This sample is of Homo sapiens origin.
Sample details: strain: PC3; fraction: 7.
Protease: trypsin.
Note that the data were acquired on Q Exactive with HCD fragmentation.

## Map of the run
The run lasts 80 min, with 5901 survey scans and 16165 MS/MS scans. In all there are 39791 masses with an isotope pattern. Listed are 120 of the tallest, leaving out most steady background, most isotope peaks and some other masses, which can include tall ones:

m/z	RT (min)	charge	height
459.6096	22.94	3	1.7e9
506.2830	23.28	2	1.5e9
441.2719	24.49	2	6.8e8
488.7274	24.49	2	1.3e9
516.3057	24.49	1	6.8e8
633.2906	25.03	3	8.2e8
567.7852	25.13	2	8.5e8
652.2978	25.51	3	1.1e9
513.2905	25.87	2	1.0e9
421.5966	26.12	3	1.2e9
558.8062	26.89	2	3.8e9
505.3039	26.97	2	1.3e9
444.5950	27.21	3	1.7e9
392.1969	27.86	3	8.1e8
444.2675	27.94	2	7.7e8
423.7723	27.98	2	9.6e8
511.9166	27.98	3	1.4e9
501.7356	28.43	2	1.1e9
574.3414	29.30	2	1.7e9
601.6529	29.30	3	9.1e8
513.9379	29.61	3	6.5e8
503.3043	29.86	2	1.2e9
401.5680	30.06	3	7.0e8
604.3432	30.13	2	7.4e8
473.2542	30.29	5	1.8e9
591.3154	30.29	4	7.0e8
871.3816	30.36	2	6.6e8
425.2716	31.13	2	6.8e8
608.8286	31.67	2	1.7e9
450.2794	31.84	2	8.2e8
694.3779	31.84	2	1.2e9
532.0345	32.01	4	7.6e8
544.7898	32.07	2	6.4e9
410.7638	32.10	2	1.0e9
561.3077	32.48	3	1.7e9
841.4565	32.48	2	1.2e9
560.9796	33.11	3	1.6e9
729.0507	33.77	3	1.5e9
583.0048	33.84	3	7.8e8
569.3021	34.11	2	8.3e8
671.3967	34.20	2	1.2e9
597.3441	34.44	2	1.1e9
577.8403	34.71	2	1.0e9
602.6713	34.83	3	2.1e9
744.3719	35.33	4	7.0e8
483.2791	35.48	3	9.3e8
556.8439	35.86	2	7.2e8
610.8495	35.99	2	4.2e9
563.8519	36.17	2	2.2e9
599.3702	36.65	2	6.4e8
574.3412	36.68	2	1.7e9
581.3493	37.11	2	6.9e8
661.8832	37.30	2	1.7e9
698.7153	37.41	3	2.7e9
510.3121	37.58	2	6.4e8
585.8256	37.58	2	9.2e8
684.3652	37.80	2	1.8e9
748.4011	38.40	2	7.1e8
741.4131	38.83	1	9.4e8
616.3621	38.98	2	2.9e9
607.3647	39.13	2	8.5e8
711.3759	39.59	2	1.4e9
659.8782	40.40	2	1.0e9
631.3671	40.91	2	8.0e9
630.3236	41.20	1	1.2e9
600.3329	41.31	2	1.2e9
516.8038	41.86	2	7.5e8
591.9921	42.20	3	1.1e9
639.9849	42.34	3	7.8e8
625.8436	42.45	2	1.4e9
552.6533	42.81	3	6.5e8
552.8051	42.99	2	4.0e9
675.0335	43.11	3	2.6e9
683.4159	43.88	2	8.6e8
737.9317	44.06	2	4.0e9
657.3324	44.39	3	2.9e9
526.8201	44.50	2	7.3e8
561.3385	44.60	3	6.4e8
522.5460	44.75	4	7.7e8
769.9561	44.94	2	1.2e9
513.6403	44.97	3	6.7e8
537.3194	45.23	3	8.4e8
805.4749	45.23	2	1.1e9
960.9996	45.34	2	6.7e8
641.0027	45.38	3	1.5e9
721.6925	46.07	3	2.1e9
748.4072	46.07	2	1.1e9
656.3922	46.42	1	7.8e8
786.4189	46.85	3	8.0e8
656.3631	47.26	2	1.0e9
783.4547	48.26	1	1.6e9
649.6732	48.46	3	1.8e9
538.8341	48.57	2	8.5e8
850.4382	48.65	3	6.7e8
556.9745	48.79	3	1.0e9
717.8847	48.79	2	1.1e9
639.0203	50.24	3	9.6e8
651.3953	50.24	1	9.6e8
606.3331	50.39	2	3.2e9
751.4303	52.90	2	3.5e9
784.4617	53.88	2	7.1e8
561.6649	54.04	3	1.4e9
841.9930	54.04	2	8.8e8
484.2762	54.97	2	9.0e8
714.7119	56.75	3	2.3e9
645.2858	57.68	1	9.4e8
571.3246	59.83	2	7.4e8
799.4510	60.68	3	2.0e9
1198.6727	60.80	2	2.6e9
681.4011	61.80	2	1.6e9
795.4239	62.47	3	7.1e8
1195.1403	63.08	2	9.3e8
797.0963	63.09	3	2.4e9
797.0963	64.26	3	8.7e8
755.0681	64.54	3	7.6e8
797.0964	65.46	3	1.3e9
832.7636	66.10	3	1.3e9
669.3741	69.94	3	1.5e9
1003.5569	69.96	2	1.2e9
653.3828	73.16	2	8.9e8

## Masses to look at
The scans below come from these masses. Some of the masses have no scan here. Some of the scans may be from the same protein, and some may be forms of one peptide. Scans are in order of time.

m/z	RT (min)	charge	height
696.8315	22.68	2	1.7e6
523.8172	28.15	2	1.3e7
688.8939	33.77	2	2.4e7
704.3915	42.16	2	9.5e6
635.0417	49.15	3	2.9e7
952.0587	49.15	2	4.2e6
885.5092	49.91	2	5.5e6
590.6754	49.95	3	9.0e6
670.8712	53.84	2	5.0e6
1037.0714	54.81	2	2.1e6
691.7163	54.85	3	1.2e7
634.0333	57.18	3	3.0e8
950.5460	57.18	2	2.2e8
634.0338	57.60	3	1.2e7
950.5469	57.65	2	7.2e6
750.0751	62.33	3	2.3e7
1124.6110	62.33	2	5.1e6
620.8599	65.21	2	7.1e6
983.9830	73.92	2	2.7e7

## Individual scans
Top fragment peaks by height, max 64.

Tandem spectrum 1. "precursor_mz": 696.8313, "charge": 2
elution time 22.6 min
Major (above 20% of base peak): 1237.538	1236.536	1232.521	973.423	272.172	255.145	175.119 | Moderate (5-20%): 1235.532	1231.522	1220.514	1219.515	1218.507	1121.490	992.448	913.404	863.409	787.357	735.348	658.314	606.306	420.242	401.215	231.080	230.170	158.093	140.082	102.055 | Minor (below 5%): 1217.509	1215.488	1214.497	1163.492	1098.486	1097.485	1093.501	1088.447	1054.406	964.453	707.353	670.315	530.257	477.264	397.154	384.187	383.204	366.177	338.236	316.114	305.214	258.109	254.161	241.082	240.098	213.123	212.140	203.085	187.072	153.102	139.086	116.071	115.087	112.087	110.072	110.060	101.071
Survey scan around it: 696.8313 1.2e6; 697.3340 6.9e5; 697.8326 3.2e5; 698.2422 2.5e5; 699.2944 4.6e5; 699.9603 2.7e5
Labelled peaks:
y1 175.119
y2 272.172
y3 401.215
y4 530.257
y5 658.314
y6 787.357
y8 973.423
b1 420.242
b2 477.264
b3 606.306
b4 735.348
b5 863.409
b6 992.448
b7 1121.490
y1-NH3 158.093
y2-H2O 254.161
y2-NH3 255.145
y3-H2O 383.204
y3-NH3 384.187
a4 707.353
a6 964.453
a7 1093.501
internal-GE 187.072
internal-EQ-H2O 240.098
internal-EQ 258.109
internal-GEE 316.114
imm Q 101.071
imm E 102.055
imm R-NH3 112.087
tag ion 305.214
Interpretation: (+304.21)-DGEEQEEPR, 0.99
From: DNA (cytosine-5)-methyltransferase 3A (DNMT3A, Q9Y6K1)

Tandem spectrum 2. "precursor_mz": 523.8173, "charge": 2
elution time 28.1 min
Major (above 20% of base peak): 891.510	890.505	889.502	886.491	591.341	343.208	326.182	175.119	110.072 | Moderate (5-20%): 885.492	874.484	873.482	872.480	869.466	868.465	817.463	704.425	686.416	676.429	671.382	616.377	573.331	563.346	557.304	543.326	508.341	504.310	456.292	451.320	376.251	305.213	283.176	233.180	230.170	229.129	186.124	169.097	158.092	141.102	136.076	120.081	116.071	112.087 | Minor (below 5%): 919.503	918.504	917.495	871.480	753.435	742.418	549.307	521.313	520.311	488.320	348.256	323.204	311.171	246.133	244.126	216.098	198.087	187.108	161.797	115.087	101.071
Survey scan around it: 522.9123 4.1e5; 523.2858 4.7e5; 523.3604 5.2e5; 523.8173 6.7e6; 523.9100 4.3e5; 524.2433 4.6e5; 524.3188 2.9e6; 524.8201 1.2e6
Labelled peaks:
y1 175.119
y3 343.208
y4 456.292
y5 543.326
y6 671.382
b1 376.251
b2 504.310
b3 591.341
b4 704.425
y1-NH3 158.092
y2-NH3 229.129
y3-NH3 326.182
b3-H2O 573.331
b4-H2O 686.416
a1 348.256
a3 563.346
a4 676.429
imm Q 101.071
imm R-NH3 112.087
tag ion 305.213
Interpretation: (+304.21)-AQSIPAR, 0.98
From: Craniofacial development protein 1 (CFDP1, Q9UEE9)

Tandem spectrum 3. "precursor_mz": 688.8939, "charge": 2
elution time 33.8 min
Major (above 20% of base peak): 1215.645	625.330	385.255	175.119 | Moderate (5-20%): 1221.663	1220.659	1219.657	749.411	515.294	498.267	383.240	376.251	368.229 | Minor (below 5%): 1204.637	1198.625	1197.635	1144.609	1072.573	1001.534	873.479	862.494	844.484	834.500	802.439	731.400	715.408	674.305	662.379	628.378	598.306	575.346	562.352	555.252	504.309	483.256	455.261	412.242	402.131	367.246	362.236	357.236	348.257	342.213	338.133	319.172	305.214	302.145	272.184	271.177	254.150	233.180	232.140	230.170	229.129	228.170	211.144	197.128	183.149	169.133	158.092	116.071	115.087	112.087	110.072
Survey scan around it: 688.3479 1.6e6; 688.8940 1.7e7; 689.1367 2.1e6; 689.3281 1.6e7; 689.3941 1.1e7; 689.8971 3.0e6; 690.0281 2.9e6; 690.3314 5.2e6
Labelled peaks:
y1 175.119
y3 319.172
y5 515.294
y6 628.378
y7 715.408
y8 802.439
y9 873.479
y10 1001.534
b1 376.251
b2 504.309
b3 575.346
b4 662.379
b5 749.411
b6 862.494
y1-NH3 158.092
y3-NH3 302.145
y5-NH3 498.267
b5-H2O 731.400
b6-H2O 844.484
a1 348.257
a6 834.500
internal-PVG 254.150
imm R-NH3 112.087
tag ion 305.214
Interpretation: (+304.21)-AQASSIPVGSR, 0.99
From: Tubulin-folding cofactor B (TBCB, Q99426)

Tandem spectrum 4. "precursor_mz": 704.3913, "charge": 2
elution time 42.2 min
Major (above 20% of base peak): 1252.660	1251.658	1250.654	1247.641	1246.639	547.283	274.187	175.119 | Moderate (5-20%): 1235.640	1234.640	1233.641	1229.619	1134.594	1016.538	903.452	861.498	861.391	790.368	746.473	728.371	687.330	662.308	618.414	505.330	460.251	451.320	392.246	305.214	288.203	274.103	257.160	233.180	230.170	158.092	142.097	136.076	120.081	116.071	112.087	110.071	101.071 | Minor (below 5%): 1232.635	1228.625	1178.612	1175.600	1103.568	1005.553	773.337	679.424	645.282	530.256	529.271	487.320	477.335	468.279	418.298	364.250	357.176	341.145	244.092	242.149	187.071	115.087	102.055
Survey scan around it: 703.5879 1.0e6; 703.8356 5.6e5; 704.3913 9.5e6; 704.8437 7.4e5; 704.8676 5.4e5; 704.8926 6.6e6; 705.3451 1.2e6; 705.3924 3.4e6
Labelled peaks:
y1 175.119
y2 274.187
y4 460.251
y5 547.283
y6 662.308
y7 790.368
y8 903.452
y9 1016.538
b1 392.246
b2 505.330
b3 618.414
b4 746.473
b5 861.498
b7 1005.553
b8 1134.594
y1-NH3 158.092
y2-NH3 257.160
y5-H2O 529.271
y5-NH3 530.256
y6-NH3 645.282
y7-NH3 773.337
b2-H2O 487.320
a1 364.250
a2 477.335
internal-GE 187.071
internal-LQ 242.149
internal-QD 244.092
internal-SGE 274.103
internal-LQD 357.176
imm Q 101.071
imm E 102.055
imm R-NH3 112.087
tag ion 305.214
Interpretation: (+304.21)-SLLQDSGEVR, 0.99
From: Eukaryotic translation initiation factor 5A-1 (EIF5A, P63241)

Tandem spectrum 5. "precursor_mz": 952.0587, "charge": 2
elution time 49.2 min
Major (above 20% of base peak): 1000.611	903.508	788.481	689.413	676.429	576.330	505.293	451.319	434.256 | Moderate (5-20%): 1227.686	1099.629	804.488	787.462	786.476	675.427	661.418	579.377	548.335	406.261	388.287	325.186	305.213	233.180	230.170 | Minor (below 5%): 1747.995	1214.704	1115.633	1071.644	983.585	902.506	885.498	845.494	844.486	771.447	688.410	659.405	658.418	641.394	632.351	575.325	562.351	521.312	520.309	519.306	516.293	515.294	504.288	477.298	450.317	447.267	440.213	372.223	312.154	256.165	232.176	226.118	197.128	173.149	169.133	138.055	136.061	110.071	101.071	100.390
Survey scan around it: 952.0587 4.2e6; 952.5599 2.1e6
Labelled peaks:
y1 451.319
y2 579.377
y3 676.429
y4 804.488
y6 1000.611
y7 1115.633
y8 1214.704
b1 434.256
b2 505.293
b3 576.330
b4 689.413
b5 788.481
b6 903.508
b8 1099.629
b9 1227.686
y2-NH3 562.351
y3-H2O 658.418
y3-NH3 659.405
y4-H2O 786.476
y4-NH3 787.462
y6-NH3 983.585
b6-H2O 885.498
a1 406.261
a2 477.298
a3 548.335
a4 661.418
internal-PV-CO 169.133
internal-PV 197.128
internal-QP 226.118
internal-AAI 256.165
internal-VDP 312.154
internal-PVQ 325.186
internal-DPVQ 440.213
imm Q 101.071
tag ion 305.213
Interpretation: (+304.21)-EAAIVDPVQPQK(+304.21), 0.99
From: Hydroxyacylglutathione hydrolase, mitochondrial (HAGH, Q16775)

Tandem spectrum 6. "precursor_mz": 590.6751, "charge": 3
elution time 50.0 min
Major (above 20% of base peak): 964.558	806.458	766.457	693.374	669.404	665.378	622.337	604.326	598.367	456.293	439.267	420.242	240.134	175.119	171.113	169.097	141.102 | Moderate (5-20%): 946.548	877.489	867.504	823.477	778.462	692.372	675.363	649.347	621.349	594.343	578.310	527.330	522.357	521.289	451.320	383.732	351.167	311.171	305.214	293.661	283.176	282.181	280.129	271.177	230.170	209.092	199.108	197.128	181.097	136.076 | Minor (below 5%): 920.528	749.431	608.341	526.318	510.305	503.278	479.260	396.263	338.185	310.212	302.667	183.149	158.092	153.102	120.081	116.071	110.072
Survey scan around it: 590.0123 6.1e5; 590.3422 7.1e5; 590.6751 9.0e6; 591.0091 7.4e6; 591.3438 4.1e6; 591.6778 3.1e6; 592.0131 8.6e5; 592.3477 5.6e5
Labelled peaks:
y1 175.119
y4 456.293
y5 527.330
y6 598.367
y7 669.404
y8 766.457
y8²⁺ 383.732
y9 867.504
y10 964.558
b1 420.242
b2 521.289
b3 622.337
b4 693.374
b5 806.458
y1-NH3 158.092
y2-NH3 271.177
y4-NH3 439.267
y5-NH3 510.305
y8-NH3 749.431
y10-H2O 946.548
b2-H2O 503.278
b3-H2O 604.326
b4-H2O 675.363
a3 594.343
a4 665.378
a5 778.462
internal-PA-CO 141.102
internal-PA 169.097
internal-PT-CO 171.113
internal-PT-H2O 181.097
internal-PT 199.108
internal-PAA 240.134
internal-ALP 282.181
internal-PAAA 311.171
internal-PAAAPA 479.260
tag ion 305.214
Interpretation: (+304.21)-DTTALPTPAAAPAIR, 0.99
From: Isoform 2 of Immortalization up-regulated protein (IMUP, Q9GZP8-2)

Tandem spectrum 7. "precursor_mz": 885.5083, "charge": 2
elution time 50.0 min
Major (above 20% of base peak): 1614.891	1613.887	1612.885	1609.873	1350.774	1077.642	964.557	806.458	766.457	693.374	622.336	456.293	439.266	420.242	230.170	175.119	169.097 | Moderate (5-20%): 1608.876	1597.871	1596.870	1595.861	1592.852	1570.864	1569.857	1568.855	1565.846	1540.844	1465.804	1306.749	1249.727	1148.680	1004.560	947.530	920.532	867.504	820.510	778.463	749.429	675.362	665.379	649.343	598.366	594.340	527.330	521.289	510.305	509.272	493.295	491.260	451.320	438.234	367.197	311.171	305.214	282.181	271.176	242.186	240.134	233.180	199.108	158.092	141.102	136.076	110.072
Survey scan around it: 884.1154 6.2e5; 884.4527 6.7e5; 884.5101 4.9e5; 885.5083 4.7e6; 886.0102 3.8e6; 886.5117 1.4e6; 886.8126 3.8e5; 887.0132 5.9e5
The same neutral mass as scan 6, in a different charge state and at about the same time. Recurring here: scan 6's b5, y1, y4, y5, y6, y8, y9 and y10.
Labelled peaks:
y1 175.119
y4 456.293
y5 527.330
y6 598.366
y8 766.457
y9 867.504
y10 964.557
y11 1077.642
y12 1148.680
y13 1249.727
y14 1350.774
b1 420.242
b2 521.289
b3 622.336
b4 693.374
b5 806.458
b7 1004.560
y1-NH3 158.092
y2-NH3 271.176
y4-NH3 439.266
y5-NH3 510.305
y8-NH3 749.429
y10-NH3 947.530
b4-H2O 675.362
a2 493.295
a3 594.340
a4 665.379
a5 778.463
internal-PA-CO 141.102
internal-PA 169.097
internal-PT 199.108
internal-PAA 240.134
internal-ALP 282.181
internal-PAAA 311.171
internal-PTPA 367.197
internal-PTPAA 438.234
internal-PTPAAA 509.272
tag ion 305.214
Interpretation: (+304.21)-DTTALPTPAAAPAIR, 0.99
From: Isoform 2 of Immortalization up-regulated protein (IMUP, Q9GZP8-2)

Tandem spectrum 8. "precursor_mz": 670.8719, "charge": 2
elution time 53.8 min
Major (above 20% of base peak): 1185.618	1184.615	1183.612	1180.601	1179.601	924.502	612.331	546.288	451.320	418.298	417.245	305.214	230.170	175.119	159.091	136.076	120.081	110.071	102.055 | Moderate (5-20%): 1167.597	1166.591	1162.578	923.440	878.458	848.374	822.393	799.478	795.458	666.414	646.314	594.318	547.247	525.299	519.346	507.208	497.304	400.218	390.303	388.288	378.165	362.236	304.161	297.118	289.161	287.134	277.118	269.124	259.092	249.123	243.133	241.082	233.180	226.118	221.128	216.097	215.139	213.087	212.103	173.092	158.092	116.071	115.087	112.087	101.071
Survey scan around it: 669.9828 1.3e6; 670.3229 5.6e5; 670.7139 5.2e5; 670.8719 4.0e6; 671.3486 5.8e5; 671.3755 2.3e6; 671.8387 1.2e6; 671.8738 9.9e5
Labelled peaks:
y1 175.119
y2 304.161
y3 417.245
y4 546.288
y6 822.393
y7 923.440
b1 418.298
b2 519.346
b3 666.414
b4 795.458
b5 924.502
y1-NH3 158.092
y2-NH3 287.134
y3-NH3 400.218
a1 390.303
internal-TFE 378.165
internal-TFEE 507.208
imm E 102.055
imm R-NH3 112.087
imm F 120.081
tag ion 305.214
Interpretation: (+304.21)-LTFEELER, 0.99
From: Nexilin (NEXN, Q0ZGT2)
Apparently also in the isolation window: (+304.21)-GYSWSQFSDVEENR (3+), giving y2 289.161, b2 525.299, y4 547.247, b3 612.331, y5 646.314, y7 848.374

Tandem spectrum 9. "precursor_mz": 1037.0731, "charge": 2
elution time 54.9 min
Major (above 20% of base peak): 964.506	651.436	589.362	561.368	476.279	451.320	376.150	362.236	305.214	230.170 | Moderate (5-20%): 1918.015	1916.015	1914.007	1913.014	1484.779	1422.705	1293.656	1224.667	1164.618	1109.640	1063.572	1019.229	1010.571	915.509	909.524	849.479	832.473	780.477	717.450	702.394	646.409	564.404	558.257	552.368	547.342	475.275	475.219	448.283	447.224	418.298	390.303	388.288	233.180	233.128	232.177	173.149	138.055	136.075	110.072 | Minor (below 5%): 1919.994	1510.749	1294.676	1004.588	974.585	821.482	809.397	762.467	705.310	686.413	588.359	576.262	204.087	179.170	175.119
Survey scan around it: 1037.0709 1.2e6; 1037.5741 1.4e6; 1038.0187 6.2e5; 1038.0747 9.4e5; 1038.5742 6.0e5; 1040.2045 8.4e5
Labelled peaks:
y1 451.320
y2 564.404
y3 651.436
y4 780.477
y5 909.524
y6 1010.571
y7 1109.640
y8 1224.667
y10 1484.779
b1 362.236
b2 476.279
b3 589.362
b4 686.413
b5 849.479
b6 964.506
b7 1063.572
b8 1164.618
b9 1293.656
b10 1422.705
y4-H2O 762.467
a2 448.283
a3 561.368
a5 821.482
internal-PYD 376.150
internal-PYDV 475.219
internal-PYDVT 576.262
internal-PYDVTE 705.310
imm Y 136.075
tag ion 305.214
Interpretation: (+304.21)-GNLPYDVTEESIK(+304.21), 0.99
From: Eukaryotic translation initiation factor 4B (EIF4B, P23588)

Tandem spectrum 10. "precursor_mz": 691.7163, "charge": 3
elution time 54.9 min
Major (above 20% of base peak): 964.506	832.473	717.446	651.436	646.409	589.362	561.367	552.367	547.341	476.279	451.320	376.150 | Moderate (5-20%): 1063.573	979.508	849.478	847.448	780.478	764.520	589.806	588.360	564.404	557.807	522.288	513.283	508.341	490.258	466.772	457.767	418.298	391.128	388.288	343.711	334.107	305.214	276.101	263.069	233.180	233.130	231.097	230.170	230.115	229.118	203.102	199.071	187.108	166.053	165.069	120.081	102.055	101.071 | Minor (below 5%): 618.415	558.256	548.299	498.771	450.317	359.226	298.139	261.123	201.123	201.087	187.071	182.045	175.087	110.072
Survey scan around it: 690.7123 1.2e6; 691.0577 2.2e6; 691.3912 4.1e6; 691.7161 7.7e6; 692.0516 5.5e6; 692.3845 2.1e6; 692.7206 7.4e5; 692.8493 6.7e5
The same neutral mass as scan 9, at another charge and at about the same time. Shared peaks include that scan's b3, b5, b6, b7, y1, y2, y3 and y4.
Labelled peaks:
y1 451.320
y2 564.404
y3 651.436
y4 780.478
b2 476.279
b3 589.362
b5 849.478
b6 964.506
b7 1063.573
y12-H2O²⁺ 847.448
a3 561.367
internal-PYD 376.150
imm E 102.055
tag ion 305.214
Interpretation: (+304.21)-GNLPYDVTEESIK(+304.21), 0.99
From: Eukaryotic translation initiation factor 4B (EIF4B, P23588)

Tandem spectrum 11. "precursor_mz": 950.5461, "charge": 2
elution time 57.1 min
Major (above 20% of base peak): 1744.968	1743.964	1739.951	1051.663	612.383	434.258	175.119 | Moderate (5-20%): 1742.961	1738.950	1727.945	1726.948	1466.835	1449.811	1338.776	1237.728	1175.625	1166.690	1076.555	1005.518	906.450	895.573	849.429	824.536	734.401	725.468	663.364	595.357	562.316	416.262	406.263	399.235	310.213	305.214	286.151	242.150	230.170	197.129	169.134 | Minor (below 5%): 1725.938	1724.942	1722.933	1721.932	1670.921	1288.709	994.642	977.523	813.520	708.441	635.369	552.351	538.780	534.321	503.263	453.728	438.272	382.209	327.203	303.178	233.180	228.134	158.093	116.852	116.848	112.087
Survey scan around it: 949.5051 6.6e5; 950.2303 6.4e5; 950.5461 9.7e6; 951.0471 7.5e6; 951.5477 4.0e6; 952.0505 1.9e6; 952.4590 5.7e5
Labelled peaks:
y1 175.119
y2 303.178
y3 416.262
y5 612.383
y6 725.468
y7 824.536
y8 895.573
y9 994.642
y10 1051.663
y11 1166.690
y12 1237.728
y13 1338.776
y14 1466.835
b1 434.258
b2 562.316
b3 663.364
b4 734.401
b5 849.429
b6 906.450
b7 1005.518
b8 1076.555
b9 1175.625
b10 1288.709
y1-NH3 158.093
y2-NH3 286.151
y3-NH3 399.235
y5-NH3 595.357
y6-NH3 708.441
y14-NH3 1449.811
a1 406.263
a2 534.321
a3 635.369
a7 977.523
internal-PV-CO 169.134
internal-PV 197.129
internal-GVA 228.134
internal-LQ 242.150
internal-VIP 310.213
internal-GVAV 327.203
internal-PVLQ 438.272
imm R-NH3 112.087
tag ion 305.214
Interpretation: (+304.21)-EQTADGVAVIPVLQR, 0.99
From: ADP-sugar pyrophosphatase (NUDT5, Q9UKK9)

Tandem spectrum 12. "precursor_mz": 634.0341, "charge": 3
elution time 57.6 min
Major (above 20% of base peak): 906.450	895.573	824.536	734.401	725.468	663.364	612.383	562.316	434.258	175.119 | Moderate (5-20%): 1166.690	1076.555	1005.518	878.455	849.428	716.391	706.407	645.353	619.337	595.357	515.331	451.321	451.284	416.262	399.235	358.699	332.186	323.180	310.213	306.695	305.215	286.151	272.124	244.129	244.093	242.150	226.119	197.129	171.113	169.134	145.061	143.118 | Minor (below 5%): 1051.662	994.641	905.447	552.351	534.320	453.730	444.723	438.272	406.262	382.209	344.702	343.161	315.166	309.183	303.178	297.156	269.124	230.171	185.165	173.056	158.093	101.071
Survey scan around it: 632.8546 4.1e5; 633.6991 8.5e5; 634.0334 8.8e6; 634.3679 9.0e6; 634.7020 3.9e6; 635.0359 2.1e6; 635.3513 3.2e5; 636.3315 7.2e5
The same neutral mass as scan 11, in a different charge state. The peaks in common include scan 11's y3, y5, y6, y7, y8, y9, y10 and y11.
Labelled peaks:
y1 175.119
y2 303.178
y3 416.262
y4 515.331
y5 612.383
y5²⁺ 306.695
y6 725.468
y7 824.536
y8 895.573
y9 994.641
y10 1051.662
y11 1166.690
b1 434.258
b2 562.316
b3 663.364
b4 734.401
b5 849.428
b6 906.450
b7 1005.518
b8 1076.555
y1-NH3 158.093
y2-NH3 286.151
y3-NH3 399.235
y5-NH3 595.357
b3-H2O 645.353
b4-H2O 716.391
a1 406.262
a2 534.320
a4 706.407
a6 878.455
internal-VA-CO 143.118
internal-DG-CO 145.061
internal-PV-CO 169.134
internal-VA 171.113
internal-DG 173.056
internal-PV 197.129
internal-LQ 242.150
internal-ADG 244.093
internal-DGV 272.124
internal-VIP 310.213
internal-ADGV 343.161
internal-PVLQ 438.272
imm Q 101.071
tag ion 305.215
Interpretation: (+304.21)-EQTADGVAVIPVLQR, 0.99
From: ADP-sugar pyrophosphatase (NUDT5, Q9UKK9)

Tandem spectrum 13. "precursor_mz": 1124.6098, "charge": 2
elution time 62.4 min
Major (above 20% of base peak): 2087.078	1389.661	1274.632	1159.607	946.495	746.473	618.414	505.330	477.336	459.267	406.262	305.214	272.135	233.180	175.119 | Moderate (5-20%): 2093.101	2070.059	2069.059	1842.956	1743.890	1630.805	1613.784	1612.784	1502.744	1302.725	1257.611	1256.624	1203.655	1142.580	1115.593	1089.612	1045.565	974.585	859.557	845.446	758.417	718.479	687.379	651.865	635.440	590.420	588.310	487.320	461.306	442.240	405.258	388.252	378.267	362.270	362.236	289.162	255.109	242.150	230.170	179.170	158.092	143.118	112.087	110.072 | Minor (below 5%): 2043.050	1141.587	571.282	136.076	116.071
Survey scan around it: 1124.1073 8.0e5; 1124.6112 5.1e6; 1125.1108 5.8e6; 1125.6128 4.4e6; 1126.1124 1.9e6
Labelled peaks:
y1 175.119
y2 289.162
y4 459.267
y5 588.310
y6 687.379
y7 758.417
y8 845.446
y9 946.495
y10 1045.565
y11 1159.607
y12 1274.632
y13 1389.661
y14 1502.744
y15 1630.805
y16 1743.890
y17 1842.956
b1 406.262
b2 505.330
b3 618.414
b4 746.473
b5 859.557
b6 974.585
b7 1089.612
b8 1203.655
b9 1302.725
y1-NH3 158.092
y2-NH3 272.135
y4-NH3 442.240
y5-NH3 571.282
y11-H2O 1141.587
y11-NH3 1142.580
y12-H2O 1256.624
y12-NH3 1257.611
y15-H2O 1612.784
y15-NH3 1613.784
b2-H2O 487.320
a1 378.267
a2 477.336
a3 590.420
a4 718.479
internal-LQ 242.150
imm R-NH3 112.087
tag ion 305.214
Interpretation: (+304.21)-TVLQIDDNVTSAVEGINR, 0.99
From: Mitochondrial import receptor subunit TOM34 (TOMM34, Q15785)

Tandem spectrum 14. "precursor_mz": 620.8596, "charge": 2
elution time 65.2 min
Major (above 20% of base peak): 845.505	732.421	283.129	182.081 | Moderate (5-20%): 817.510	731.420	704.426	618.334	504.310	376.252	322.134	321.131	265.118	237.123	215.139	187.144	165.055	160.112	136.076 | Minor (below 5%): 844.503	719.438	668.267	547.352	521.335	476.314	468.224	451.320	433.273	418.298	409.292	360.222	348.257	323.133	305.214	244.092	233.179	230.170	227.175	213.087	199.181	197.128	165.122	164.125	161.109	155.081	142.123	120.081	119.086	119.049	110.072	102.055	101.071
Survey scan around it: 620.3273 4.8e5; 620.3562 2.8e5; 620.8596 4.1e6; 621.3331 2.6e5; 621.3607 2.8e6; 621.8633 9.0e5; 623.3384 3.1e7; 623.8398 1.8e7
Labelled peaks:
y1 182.081
y2 283.129
b1 376.252
b2 433.273
b3 504.310
b5 732.421
b6 845.505
y2-H2O 265.118
a1 348.257
a3 476.314
a5 704.426
a6 817.510
internal-IT-CO 187.144
internal-IT-H2O 197.128
internal-II-CO 199.181
internal-IT 215.139
internal-II 227.175
internal-GAD 244.092
imm Y 136.076
tag ion 305.214
Interpretation: (+304.21)-AGADIIITY, 0.99
From: Delta-aminolevulinic acid dehydratase (ALAD, P13716)

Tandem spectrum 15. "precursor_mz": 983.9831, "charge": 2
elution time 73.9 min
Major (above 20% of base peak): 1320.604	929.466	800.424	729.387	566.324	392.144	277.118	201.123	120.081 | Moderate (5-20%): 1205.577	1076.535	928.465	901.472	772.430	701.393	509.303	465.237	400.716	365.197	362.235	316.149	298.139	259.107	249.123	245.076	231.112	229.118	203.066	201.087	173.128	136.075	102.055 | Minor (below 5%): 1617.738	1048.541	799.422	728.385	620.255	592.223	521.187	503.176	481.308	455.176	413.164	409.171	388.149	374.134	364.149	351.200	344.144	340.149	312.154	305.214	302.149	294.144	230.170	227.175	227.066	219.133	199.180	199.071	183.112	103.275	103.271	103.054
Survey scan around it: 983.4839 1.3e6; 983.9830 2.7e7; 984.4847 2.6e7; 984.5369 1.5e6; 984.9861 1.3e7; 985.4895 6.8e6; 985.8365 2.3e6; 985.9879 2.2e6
Labelled peaks:
y2 219.133
b1 362.235
b2 509.303
b3 566.324
b4 729.387
b5 800.424
b6 929.466
b7 1076.535
b8 1205.577
b9 1320.604
y2-H2O 201.123
b12-H2O 1617.738
a2 481.308
a4 701.393
a5 772.430
a6 901.472
a7 1048.541
internal-LL-CO 199.180
internal-AE 201.087
internal-DS 203.066
internal-ED-H2O 227.066
internal-LL 227.175
internal-DL 229.118
internal-ED 245.076
internal-EF-CO 249.123
internal-EF-H2O 259.107
internal-EF 277.118
internal-LDS-H2O 298.139
internal-LDS 316.149
internal-DLD 344.144
internal-YAE 364.149
internal-FED-H2O 374.134
internal-FED 392.144
internal-EFED 521.187
imm E 102.055
imm F 120.081
imm Y 136.075
tag ion 305.214
Interpretation: (+304.21)-GFGYAEFEDLDSLLS, 0.99
From: Eukaryotic translation initiation factor 4B (EIF4B, P23588)

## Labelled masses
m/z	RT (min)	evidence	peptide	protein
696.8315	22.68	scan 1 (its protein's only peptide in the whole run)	(+304.21)-DGEEQEEPR	DNMT3A (rests on one peptide)
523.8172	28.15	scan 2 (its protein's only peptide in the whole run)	(+304.21)-AQSIPAR	CFDP1 (rests on one peptide)
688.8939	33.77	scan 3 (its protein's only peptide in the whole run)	(+304.21)-AQASSIPVGSR	TBCB (rests on one peptide)
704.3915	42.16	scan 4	(+304.21)-SLLQDSGEVR	EIF5A
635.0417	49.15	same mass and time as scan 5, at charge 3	(+304.21)-EAAIVDPVQPQK(+304.21)	HAGH
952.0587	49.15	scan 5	(+304.21)-EAAIVDPVQPQK(+304.21)	HAGH
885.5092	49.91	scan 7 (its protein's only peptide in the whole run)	(+304.21)-DTTALPTPAAAPAIR	IMUP (rests on one peptide)
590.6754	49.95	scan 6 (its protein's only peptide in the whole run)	(+304.21)-DTTALPTPAAAPAIR	IMUP (rests on one peptide)
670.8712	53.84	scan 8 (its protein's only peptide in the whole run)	(+304.21)-LTFEELER	NEXN (rests on one peptide)
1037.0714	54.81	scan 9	(+304.21)-GNLPYDVTEESIK(+304.21)	EIF4B
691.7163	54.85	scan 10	(+304.21)-GNLPYDVTEESIK(+304.21)	EIF4B
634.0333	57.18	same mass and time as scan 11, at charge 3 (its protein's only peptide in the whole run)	(+304.21)-EQTADGVAVIPVLQR	NUDT5 (rests on one peptide)
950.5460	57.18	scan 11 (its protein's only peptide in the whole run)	(+304.21)-EQTADGVAVIPVLQR	NUDT5 (rests on one peptide)
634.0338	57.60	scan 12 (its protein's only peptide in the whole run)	(+304.21)-EQTADGVAVIPVLQR	NUDT5 (rests on one peptide)
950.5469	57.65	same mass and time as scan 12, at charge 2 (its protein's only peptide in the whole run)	(+304.21)-EQTADGVAVIPVLQR	NUDT5 (rests on one peptide)
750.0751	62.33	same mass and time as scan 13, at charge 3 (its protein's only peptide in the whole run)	(+304.21)-TVLQIDDNVTSAVEGINR	TOMM34 (rests on one peptide)
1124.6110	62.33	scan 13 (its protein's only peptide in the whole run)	(+304.21)-TVLQIDDNVTSAVEGINR	TOMM34 (rests on one peptide)
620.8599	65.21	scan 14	(+304.21)-AGADIIITY	ALAD
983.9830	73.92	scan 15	(+304.21)-GFGYAEFEDLDSLLS	EIF4B

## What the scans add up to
- Scans 9, 10 and 15: 2 peptides of Eukaryotic translation initiation factor 4B (EIF4B, P23588). These scans cover residues 101-113 and 138-152 of its 611 residues.